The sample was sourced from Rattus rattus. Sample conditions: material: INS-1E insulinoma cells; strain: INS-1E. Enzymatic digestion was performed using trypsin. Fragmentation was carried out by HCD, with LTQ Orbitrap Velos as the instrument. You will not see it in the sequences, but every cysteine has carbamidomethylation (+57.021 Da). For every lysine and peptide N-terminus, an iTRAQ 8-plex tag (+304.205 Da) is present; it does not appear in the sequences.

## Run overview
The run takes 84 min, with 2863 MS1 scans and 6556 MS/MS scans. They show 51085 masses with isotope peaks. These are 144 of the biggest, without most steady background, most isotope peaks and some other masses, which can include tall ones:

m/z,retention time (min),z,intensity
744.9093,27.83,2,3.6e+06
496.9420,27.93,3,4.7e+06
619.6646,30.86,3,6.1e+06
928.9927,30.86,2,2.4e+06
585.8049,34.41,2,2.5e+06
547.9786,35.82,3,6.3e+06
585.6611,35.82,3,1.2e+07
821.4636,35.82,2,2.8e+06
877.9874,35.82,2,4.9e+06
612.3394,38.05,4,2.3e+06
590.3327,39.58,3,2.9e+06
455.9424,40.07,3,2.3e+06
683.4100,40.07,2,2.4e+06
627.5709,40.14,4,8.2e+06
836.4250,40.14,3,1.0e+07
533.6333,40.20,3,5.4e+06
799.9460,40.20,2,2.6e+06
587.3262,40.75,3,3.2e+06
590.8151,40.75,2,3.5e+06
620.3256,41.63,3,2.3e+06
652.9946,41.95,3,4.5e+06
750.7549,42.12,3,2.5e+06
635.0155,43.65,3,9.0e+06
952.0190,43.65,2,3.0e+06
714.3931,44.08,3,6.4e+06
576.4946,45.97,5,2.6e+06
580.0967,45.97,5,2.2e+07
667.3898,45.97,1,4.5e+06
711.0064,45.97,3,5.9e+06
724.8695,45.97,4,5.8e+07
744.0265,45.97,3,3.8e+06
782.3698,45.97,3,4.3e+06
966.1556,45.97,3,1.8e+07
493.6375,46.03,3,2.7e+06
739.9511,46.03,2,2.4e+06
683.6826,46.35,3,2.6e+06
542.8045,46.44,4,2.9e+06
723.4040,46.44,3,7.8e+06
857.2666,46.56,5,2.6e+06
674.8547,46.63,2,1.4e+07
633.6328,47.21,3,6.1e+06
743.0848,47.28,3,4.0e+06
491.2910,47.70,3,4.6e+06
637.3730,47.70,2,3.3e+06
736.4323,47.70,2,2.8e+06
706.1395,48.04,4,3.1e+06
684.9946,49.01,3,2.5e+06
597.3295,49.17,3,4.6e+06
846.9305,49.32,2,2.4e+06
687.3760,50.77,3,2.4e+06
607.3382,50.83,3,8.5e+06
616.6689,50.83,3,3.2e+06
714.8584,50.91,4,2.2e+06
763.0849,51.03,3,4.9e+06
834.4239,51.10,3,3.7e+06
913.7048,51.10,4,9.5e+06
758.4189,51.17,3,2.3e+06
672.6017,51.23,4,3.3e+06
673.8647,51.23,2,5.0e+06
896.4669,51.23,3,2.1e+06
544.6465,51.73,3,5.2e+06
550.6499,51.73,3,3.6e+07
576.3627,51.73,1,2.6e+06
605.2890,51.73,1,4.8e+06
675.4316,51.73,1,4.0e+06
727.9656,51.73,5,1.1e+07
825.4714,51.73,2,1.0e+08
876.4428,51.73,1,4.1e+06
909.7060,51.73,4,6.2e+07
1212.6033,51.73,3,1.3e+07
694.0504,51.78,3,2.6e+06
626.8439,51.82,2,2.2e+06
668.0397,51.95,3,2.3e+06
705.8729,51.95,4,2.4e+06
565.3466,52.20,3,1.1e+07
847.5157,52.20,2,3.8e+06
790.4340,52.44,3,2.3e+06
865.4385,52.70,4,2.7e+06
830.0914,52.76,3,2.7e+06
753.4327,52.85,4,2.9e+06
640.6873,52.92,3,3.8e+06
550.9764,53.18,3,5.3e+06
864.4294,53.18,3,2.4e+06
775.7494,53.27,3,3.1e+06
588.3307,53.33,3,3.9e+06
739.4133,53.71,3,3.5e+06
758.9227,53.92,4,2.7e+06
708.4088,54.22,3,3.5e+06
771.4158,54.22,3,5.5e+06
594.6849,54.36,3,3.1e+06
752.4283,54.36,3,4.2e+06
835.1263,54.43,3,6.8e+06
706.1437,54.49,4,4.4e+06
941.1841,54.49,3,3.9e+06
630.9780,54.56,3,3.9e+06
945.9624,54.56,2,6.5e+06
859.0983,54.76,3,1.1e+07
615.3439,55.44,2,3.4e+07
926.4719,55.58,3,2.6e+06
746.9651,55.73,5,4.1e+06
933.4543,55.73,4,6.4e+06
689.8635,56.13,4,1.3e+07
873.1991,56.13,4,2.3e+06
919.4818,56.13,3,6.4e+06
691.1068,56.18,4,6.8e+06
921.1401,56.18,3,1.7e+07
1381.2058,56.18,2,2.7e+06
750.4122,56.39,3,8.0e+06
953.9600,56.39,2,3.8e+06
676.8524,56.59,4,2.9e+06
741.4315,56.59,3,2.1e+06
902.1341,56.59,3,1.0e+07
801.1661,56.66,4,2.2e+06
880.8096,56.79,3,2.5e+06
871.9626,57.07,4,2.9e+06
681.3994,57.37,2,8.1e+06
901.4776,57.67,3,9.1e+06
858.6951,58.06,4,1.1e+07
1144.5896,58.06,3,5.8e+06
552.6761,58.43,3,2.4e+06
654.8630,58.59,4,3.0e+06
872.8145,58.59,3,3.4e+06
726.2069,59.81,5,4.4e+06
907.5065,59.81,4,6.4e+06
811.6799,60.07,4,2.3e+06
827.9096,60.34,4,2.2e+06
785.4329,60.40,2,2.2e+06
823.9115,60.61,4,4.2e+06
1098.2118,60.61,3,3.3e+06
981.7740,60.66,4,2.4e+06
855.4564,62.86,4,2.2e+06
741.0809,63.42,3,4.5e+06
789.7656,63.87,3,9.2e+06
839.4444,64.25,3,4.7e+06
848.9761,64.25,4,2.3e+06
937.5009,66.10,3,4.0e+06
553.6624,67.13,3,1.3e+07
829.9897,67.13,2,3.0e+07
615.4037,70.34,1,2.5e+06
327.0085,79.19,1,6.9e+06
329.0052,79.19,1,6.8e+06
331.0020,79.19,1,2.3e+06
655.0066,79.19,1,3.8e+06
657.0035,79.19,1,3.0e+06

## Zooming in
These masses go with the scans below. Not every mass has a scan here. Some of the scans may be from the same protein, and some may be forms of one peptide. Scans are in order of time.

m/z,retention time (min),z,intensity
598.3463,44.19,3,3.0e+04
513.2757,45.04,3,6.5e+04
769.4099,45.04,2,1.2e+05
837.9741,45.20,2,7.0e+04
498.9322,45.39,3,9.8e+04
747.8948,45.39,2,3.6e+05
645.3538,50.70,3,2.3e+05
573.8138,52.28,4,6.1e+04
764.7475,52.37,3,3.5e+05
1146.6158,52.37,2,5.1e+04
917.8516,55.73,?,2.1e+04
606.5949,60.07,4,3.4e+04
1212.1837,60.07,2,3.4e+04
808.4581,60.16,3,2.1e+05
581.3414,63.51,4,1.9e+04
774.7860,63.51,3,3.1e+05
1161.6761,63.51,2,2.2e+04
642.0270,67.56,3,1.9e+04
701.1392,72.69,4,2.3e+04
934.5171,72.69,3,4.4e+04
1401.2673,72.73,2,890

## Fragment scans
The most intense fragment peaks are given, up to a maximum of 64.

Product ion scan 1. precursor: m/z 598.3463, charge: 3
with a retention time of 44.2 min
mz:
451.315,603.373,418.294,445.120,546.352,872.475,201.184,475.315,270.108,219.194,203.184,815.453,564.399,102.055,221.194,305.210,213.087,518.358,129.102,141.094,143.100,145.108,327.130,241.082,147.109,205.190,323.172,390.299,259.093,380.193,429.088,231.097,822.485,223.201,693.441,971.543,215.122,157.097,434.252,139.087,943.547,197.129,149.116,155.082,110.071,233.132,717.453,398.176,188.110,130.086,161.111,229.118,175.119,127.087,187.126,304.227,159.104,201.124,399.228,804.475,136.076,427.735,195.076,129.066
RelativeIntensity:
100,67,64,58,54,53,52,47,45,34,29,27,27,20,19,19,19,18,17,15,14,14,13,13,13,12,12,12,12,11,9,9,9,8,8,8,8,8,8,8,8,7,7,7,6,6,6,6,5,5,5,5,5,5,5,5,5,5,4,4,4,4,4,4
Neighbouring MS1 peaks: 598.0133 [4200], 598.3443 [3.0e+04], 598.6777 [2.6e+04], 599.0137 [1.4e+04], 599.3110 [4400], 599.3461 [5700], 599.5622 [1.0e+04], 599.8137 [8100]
Assignment: LGAGPDGVEEIK, secure
Peak labels: 102.06 is imm E, 127.09 is internal-GP-CO, 129.07 is internal-GA, 129.10 is internal-GV-CO, 155.08 is internal-GP, 157.10 is internal-GV, 201.12 is internal-VE-CO, 213.09 is internal-PD, 229.12 is internal-VE, 231.10 is internal-EE-CO, 241.08 is internal-EE-H2O, 259.09 is internal-EE, 270.11 is internal-GPD, 305.21 is tag ion, 327.13 is internal-GPDG, 390.30 is a1, 418.29 is b1, 451.32 is y1, 475.32 is b2, 518.36 is a3, 546.35 is b3, 564.40 is y2, 603.37 is b4, 693.44 is y3, 804.48 is y4-H2O, 815.45 is b6, 822.49 is y4, 872.48 is b7, 943.55 is a8, 971.54 is b8

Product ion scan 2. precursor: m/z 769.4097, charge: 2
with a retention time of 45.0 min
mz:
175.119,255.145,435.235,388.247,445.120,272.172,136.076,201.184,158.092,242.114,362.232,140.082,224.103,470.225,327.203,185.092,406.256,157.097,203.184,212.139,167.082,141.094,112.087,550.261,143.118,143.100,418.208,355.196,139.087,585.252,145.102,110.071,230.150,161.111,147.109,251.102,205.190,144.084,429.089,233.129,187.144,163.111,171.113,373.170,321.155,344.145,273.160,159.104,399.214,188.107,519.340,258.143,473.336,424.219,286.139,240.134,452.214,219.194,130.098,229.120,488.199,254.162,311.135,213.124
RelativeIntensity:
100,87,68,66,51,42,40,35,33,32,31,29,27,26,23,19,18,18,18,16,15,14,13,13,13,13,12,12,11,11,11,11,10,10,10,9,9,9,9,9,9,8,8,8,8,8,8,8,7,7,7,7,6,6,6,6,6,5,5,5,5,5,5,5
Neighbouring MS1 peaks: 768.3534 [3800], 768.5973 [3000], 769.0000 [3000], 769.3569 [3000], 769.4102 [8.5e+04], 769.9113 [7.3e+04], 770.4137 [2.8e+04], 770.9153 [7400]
Assignment: TLPSGLDDYPR, secure
Peak labels: 112.09 is imm R-NH3, 136.08 is imm Y, 158.09 is y1-NH3, 175.12 is y1, 224.10 is internal-PSG-H2O, 240.13 is internal-SGL-H2O, 242.11 is internal-PSG, 254.16 is y2-H2O, 255.15 is y2-NH3, 258.14 is internal-SGL, 272.17 is y2, 286.14 is internal-GLD, 344.15 is internal-LDD, 355.20 is internal-LPSG, 373.17 is internal-SGLD, 406.26 is b1, 418.21 is y7++, 435.24 is y3, 470.23 is internal-PSGLD, 519.34 is b2, 550.26 is y4, 585.25 is internal-PSGLDD

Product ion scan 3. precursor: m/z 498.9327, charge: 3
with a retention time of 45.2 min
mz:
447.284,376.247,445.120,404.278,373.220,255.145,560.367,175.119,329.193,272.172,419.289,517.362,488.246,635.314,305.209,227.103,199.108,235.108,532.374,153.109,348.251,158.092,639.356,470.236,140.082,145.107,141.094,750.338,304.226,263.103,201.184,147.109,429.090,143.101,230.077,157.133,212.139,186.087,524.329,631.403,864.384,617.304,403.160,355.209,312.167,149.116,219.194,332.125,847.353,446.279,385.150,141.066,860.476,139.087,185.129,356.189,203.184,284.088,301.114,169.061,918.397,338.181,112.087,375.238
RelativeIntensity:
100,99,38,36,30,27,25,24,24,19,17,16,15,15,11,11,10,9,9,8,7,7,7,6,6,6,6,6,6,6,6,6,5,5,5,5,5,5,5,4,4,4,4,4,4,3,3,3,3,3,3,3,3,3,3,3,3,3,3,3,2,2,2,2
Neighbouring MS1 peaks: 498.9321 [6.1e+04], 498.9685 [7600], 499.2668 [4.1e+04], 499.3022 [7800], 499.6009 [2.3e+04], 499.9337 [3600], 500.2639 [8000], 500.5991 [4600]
Assignment: AALANDFDTPR, secure
Peak labels: 112.09 is imm R-NH3, 157.13 is internal-AL-CO, 158.09 is y1-NH3, 175.12 is y1, 185.13 is internal-AL, 186.09 is internal-AN, 199.11 is internal-TP, 230.08 is internal-ND, 235.11 is internal-DF-CO, 255.15 is y2-NH3, 263.10 is internal-DF, 272.17 is y2, 301.11 is internal-AND, 305.21 is tag ion, 348.25 is a1, 355.21 is y3-H2O, 356.19 is y3-NH3, 373.22 is y3, 376.25 is b1, 419.29 is a2, 447.28 is b2, 470.24 is y4-H2O, 488.25 is y4, 532.37 is a3, 560.37 is b3, 617.30 is y5-H2O, 631.40 is b4, 635.31 is y5, 750.34 is y6, 847.35 is y7-NH3, 860.48 is b6, 864.38 is y7, 918.40 is y8-NH3

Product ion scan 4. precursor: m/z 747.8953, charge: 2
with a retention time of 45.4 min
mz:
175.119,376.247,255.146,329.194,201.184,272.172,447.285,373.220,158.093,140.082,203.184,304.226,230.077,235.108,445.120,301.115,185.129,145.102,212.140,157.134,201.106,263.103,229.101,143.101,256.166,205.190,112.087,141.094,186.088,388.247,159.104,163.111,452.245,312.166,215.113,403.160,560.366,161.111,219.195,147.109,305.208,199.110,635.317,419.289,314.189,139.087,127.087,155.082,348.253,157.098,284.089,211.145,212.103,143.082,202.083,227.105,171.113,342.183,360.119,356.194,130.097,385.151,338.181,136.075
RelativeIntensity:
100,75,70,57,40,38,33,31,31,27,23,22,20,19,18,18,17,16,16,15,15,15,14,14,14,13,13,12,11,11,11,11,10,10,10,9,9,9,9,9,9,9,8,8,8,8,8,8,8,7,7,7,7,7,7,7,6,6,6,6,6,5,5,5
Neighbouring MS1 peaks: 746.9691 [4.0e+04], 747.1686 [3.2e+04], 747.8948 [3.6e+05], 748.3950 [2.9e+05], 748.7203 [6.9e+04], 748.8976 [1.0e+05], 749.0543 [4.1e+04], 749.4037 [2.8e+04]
Same neutral mass as scan 3, in a different charge state and at about the same time. The peaks in common include that scan's b1, b2, b3, y1, y2, y3 and y5.
Assignment: AALANDFDTPR, secure
Peak labels: 112.09 is imm R-NH3, 158.09 is y1-NH3, 175.12 is y1, 255.15 is y2-NH3, 256.17 is internal-ALA, 272.17 is y2, 301.12 is internal-AND, 305.21 is tag ion, 348.25 is a1, 356.19 is y3-NH3, 373.22 is y3, 376.25 is b1, 419.29 is a2, 447.29 is b2, 560.37 is b3, 635.32 is y5

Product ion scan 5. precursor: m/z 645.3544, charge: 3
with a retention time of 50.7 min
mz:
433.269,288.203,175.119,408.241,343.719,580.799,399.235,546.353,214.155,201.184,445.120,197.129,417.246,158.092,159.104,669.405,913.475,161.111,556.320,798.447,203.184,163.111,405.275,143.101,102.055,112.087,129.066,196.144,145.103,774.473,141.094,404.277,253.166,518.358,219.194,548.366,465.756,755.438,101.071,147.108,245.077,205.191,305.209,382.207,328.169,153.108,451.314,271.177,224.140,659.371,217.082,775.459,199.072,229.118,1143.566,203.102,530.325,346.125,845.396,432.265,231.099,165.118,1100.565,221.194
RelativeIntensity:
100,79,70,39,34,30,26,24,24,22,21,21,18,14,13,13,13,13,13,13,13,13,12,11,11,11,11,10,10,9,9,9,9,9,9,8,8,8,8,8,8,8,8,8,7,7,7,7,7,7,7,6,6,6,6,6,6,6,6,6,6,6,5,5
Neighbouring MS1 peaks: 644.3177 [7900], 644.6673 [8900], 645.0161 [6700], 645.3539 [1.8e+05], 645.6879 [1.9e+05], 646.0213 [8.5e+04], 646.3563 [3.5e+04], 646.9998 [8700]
Assignment: QILDTEDELRELR, secure
Peak labels: 101.07 is imm Q, 102.06 is imm E, 112.09 is imm R-NH3, 158.09 is y1-NH3, 175.12 is y1, 199.07 is internal-DT-H2O, 203.10 is internal-TE-CO, 217.08 is internal-DT, 229.12 is internal-LD, 231.10 is internal-TE, 245.08 is internal-ED, 271.18 is y2-NH3, 288.20 is y2, 305.21 is tag ion, 343.72 is y5++, 346.13 is internal-DTE, 399.24 is y3-H2O, 405.28 is a1, 408.24 is y6++, 417.25 is y3, 433.27 is b1, 465.76 is y7++, 518.36 is a2, 546.35 is b2, 556.32 is y4-NH3, 580.80 is y9++, 669.41 is y5-NH3, 774.47 is b4, 798.45 is y6-NH3, 913.48 is y7-NH3, 1143.57 is y9-NH3

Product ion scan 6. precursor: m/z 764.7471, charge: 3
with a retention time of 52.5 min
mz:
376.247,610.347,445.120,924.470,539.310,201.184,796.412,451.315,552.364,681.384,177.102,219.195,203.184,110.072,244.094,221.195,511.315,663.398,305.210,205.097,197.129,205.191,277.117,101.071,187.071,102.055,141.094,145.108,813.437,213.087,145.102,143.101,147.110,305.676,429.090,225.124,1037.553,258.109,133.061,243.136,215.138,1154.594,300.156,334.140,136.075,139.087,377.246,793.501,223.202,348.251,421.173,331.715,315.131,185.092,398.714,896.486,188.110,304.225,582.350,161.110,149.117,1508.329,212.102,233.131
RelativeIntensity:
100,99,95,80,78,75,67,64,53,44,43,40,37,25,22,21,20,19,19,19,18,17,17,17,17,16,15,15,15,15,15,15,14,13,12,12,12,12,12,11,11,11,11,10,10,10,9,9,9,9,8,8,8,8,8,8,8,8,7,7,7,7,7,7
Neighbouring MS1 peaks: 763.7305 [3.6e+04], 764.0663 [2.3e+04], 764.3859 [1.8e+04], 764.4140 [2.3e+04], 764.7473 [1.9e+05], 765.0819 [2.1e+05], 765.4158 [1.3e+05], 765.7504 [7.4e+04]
Assignment: AYAADQLEGFELQTK, secure
Peak labels: 101.07 is imm Q, 102.06 is imm E, 136.08 is imm Y, 177.10 is internal-GF-CO, 187.07 is internal-AD, 205.10 is internal-GF, 215.14 is internal-LE-CO, 225.12 is internal-LE-H2O, 243.14 is internal-LE, 244.09 is internal-DQ, 258.11 is internal-AAD, 277.12 is internal-FE, 300.16 is internal-LEG, 305.21 is tag ion, 315.13 is internal-ADQ, 334.14 is internal-EGF, 348.25 is a1, 376.25 is b1, 377.25 is b1 M+1, 421.17 is internal-YAAD, 451.32 is y1, 511.32 is a2, 539.31 is b2, 552.36 is y2, 582.35 is a3, 610.35 is b3, 681.38 is b4, 793.50 is y4, 796.41 is b5, 896.49 is a6, 924.47 is b6, 1037.55 is b7

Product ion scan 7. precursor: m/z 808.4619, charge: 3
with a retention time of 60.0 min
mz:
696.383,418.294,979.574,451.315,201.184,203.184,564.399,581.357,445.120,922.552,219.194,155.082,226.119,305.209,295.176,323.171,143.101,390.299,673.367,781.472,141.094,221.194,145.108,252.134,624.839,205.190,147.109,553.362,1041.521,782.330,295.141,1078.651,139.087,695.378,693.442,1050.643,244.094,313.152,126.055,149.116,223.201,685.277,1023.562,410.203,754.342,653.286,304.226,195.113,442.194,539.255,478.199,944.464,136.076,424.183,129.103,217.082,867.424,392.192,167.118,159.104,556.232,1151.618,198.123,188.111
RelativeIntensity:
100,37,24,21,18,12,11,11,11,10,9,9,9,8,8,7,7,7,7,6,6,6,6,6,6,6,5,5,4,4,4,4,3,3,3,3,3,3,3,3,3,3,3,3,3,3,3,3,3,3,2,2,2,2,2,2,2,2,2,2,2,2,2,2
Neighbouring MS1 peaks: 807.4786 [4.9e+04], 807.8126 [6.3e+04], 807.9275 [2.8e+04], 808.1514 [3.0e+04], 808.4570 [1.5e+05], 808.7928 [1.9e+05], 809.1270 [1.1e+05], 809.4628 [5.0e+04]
Assignment: LYDILGVPPGASENELK, secure
Peak labels: 136.08 is imm Y, 155.08 is internal-PG, 167.12 is internal-PP-CO, 195.11 is internal-PP, 217.08 is internal-SE, 226.12 is internal-PGA, 244.09 is internal-EN, 252.13 is internal-PPG, 305.21 is tag ion, 313.15 is internal-PGAS, 323.17 is internal-PPGA, 390.30 is a1, 410.20 is internal-PPGAS, 418.29 is b1, 442.19 is internal-PGASE, 451.32 is y1, 553.36 is a2, 556.23 is internal-PGASEN, 564.40 is y2, 581.36 is b2, 624.84 is y9++, 673.37 is y10++, 693.44 is y3, 696.38 is b3, 922.55 is b5, 979.57 is b6, 1023.56 is y6, 1050.64 is a7, 1078.65 is b7, 1151.62 is y8

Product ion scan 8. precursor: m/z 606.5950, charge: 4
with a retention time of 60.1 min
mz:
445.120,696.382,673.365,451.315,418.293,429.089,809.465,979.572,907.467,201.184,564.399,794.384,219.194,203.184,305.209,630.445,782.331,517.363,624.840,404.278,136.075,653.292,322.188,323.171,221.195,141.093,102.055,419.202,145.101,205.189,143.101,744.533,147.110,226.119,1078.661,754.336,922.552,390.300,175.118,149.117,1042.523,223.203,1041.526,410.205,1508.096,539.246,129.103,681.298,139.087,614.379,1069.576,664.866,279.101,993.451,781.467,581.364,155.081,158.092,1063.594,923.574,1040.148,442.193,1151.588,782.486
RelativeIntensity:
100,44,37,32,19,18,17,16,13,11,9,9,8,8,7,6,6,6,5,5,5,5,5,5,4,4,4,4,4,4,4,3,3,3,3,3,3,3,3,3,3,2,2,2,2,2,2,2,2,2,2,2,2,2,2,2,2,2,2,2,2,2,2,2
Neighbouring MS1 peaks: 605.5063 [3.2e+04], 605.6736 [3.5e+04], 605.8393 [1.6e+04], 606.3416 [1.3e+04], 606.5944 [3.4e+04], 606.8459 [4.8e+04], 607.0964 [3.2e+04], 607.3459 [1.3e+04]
The same neutral mass as scan 7, at another charge and at about the same time. The peaks in common include that scan's b2, b3, b5, b6, y1, y2, y9++ and y10++.
Assignment: LYDILGVPPGASENELK, secure
Peak labels: 102.06 is imm E, 136.08 is imm Y, 226.12 is internal-PGA, 305.21 is tag ion, 323.17 is internal-PPGA, 390.30 is a1, 410.21 is internal-PPGAS, 418.29 is b1, 442.19 is internal-PGASE, 451.32 is y1, 539.25 is internal-PPGASE, 564.40 is y2, 581.36 is b2, 624.84 is y9++, 673.37 is y10++, 696.38 is b3, 781.47 is a4, 809.47 is b4, 922.55 is b5, 979.57 is b6

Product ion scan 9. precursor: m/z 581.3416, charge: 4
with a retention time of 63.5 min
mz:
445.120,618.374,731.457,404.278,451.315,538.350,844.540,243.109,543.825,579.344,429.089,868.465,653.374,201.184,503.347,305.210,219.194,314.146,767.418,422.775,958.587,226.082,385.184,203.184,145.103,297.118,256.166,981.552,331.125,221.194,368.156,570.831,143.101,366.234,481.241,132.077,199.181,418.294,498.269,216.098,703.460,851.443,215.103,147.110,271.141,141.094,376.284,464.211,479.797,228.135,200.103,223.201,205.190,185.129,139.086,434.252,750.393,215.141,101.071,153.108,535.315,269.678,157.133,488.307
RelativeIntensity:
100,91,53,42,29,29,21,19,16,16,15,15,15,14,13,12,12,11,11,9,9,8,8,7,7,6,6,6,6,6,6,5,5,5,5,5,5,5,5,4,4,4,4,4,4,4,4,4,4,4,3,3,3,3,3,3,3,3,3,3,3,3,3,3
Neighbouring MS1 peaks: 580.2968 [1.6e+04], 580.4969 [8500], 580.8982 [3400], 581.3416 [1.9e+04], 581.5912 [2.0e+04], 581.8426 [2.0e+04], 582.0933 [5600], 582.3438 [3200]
Assignment: VVDLLNQAALITNDSK, secure
Peak labels: 101.07 is imm Q, 157.13 is internal-AL-CO, 185.13 is internal-AL, 200.10 is internal-QA, 215.10 is internal-VD, 215.14 is internal-IT, 216.10 is internal-TN, 228.14 is internal-LN, 243.11 is internal-NQ, 256.17 is internal-AAL, 269.68 is y2++, 271.14 is internal-QAA, 305.21 is tag ion, 314.15 is internal-NQA, 331.13 is internal-TND, 376.28 is a1, 385.18 is internal-NQAA, 404.28 is b1, 451.32 is y1, 503.35 is b2, 538.35 is y2, 618.37 is b3, 653.37 is y3, 703.46 is a4, 731.46 is b4, 750.39 is y4-NH3, 767.42 is y4, 844.54 is b5, 851.44 is y5-NH3, 868.47 is y5, 958.59 is b6, 981.55 is y6

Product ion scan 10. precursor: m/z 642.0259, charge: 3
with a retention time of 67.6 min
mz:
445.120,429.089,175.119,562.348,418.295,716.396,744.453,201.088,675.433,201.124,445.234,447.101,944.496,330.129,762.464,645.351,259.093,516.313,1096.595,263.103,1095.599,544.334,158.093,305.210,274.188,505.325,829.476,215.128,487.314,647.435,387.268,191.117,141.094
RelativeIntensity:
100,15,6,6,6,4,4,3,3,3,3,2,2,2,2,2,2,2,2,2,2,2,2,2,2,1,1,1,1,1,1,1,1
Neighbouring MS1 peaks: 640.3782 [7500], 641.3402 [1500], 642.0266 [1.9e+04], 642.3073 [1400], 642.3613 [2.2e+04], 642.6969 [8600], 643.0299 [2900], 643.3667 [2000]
Assignment: LSGLSAFDIAEELVR, secure
Peak labels: 158.09 is y1-NH3, 175.12 is y1, 274.19 is y2, 305.21 is tag ion, 330.13 is internal-AEE, 387.27 is y3, 418.30 is b1, 487.31 is b2-H2O, 505.33 is b2, 516.31 is y4, 544.33 is b3-H2O, 562.35 is b3, 645.35 is y5, 647.44 is a4, 675.43 is b4, 716.40 is y6, 744.45 is b5-H2O, 762.46 is b5, 829.48 is y7, 944.50 is y8, 1095.60 is b8, 1096.60 is b8 M+1

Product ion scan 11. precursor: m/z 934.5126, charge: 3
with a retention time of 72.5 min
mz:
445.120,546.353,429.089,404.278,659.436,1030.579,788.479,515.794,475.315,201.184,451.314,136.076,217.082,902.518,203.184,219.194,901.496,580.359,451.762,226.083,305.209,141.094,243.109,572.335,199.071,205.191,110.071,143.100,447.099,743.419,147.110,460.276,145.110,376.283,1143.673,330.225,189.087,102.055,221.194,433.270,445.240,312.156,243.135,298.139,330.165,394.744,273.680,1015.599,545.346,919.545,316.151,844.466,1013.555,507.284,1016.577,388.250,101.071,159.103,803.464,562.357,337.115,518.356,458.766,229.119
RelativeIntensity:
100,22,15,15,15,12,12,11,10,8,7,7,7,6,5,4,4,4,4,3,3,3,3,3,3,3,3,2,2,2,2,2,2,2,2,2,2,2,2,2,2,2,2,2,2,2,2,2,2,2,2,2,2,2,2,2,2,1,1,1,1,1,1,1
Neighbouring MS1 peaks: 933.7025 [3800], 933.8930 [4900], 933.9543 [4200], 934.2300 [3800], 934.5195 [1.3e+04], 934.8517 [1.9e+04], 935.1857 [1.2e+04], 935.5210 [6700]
Assignment: VAALENQISEVSELLGTYEK, secure
Peak labels: 101.07 is imm Q, 102.06 is imm E, 136.08 is imm Y, 298.14 is internal-SEV-H2O, 305.21 is tag ion, 312.16 is internal-ISE-H2O, 316.15 is internal-SEV, 330.17 is internal-ISE, 376.28 is a1, 404.28 is b1, 451.31 is y1, 475.32 is b2, 518.36 is a3, 546.35 is b3, 580.36 is y2, 659.44 is b4, 743.42 is y3, 788.48 is b5, 844.47 is y4, 901.50 is y5, 902.52 is b6, 1013.56 is b7-NH3, 1030.58 is b7, 1143.67 is b8

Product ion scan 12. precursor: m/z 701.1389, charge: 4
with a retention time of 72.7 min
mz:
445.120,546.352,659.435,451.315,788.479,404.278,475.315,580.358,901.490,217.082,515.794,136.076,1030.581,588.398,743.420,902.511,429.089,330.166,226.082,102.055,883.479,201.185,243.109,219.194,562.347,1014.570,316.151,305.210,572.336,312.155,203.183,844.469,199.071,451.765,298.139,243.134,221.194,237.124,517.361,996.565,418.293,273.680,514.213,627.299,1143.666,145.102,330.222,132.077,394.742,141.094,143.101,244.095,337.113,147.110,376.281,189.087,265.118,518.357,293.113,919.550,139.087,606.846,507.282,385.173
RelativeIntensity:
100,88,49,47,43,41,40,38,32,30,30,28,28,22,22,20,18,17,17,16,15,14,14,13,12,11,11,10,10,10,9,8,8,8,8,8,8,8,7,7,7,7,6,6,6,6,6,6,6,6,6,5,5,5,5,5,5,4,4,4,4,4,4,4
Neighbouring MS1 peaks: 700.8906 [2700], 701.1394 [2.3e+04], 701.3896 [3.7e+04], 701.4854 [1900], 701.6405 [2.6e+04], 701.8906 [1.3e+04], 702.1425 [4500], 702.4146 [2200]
Same neutral mass as scan 11, at another charge and at about the same time. Shared peaks include that scan's b6, b7, b8, y1, y2, y3, y4 and y5.
Assignment: VAALENQISEVSELLGTYEK, secure
Peak labels: 102.06 is imm E, 136.08 is imm Y, 189.09 is internal-SE-CO, 199.07 is internal-SE-H2O, 217.08 is internal-SE, 226.08 is internal-EN-H2O, 237.12 is internal-TY-CO, 243.11 is internal-NQ, 243.13 is internal-LE, 244.10 is internal-EN, 265.12 is internal-TY, 293.11 is internal-YE, 298.14 is internal-SEV-H2O, 305.21 is tag ion, 312.16 is internal-ISE-H2O, 316.15 is internal-SEV, 330.17 is internal-ISE, 376.28 is a1, 404.28 is b1, 451.32 is y1, 475.32 is b2, 518.36 is a3, 546.35 is b3, 562.35 is y2-H2O, 580.36 is y2, 659.44 is b4, 743.42 is y3, 788.48 is b5, 844.47 is y4, 883.48 is y5-H2O, 901.49 is y5, 902.51 is b6, 996.57 is y6-H2O, 1014.57 is y6, 1030.58 is b7, 1143.67 is b8

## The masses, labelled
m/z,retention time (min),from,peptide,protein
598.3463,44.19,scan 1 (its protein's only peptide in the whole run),LGAGPDGVEEIK,Rps6ka3 (rests on one peptide)
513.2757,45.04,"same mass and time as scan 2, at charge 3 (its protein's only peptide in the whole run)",TLPSGLDDYPR,Mogs (rests on one peptide)
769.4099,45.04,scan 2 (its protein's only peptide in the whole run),TLPSGLDDYPR,Mogs (rests on one peptide)
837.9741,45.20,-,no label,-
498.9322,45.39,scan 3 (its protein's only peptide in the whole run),AALANDFDTPR,Cars2 (rests on one peptide)
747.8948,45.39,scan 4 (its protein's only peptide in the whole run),AALANDFDTPR,Cars2 (rests on one peptide)
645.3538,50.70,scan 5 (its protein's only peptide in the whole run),QILDTEDELRELR,Pde1b (rests on one peptide)
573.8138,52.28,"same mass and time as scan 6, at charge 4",AYAADQLEGFELQTK,Gcc1
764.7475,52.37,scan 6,AYAADQLEGFELQTK,Gcc1
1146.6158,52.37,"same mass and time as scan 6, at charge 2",AYAADQLEGFELQTK,Gcc1
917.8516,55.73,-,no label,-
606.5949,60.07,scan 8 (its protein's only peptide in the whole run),LYDILGVPPGASENELK,Dnaja2 (rests on one peptide)
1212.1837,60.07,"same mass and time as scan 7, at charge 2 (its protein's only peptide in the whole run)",LYDILGVPPGASENELK,Dnaja2 (rests on one peptide)
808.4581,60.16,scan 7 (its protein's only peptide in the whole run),LYDILGVPPGASENELK,Dnaja2 (rests on one peptide)
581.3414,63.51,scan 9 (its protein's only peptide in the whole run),VVDLLNQAALITNDSK,Sympk (rests on one peptide)
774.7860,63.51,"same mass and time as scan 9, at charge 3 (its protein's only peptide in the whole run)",VVDLLNQAALITNDSK,Sympk (rests on one peptide)
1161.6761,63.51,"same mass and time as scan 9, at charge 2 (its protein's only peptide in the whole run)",VVDLLNQAALITNDSK,Sympk (rests on one peptide)
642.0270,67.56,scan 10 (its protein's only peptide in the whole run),LSGLSAFDIAEELVR,Mbd3 (rests on one peptide)
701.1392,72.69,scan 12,VAALENQISEVSELLGTYEK,Gcc1
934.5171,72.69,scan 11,VAALENQISEVSELLGTYEK,Gcc1
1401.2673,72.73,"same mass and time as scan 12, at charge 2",VAALENQISEVSELLGTYEK,Gcc1

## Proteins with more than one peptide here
- Scans 6, 11 and 12: 2 peptides of GRIP and coiled-coil domain-containing protein 1 (Gcc1, A6IEA5, Rattus norvegicus). These scans cover residues 279-293 and 363-382 of its 778 residues.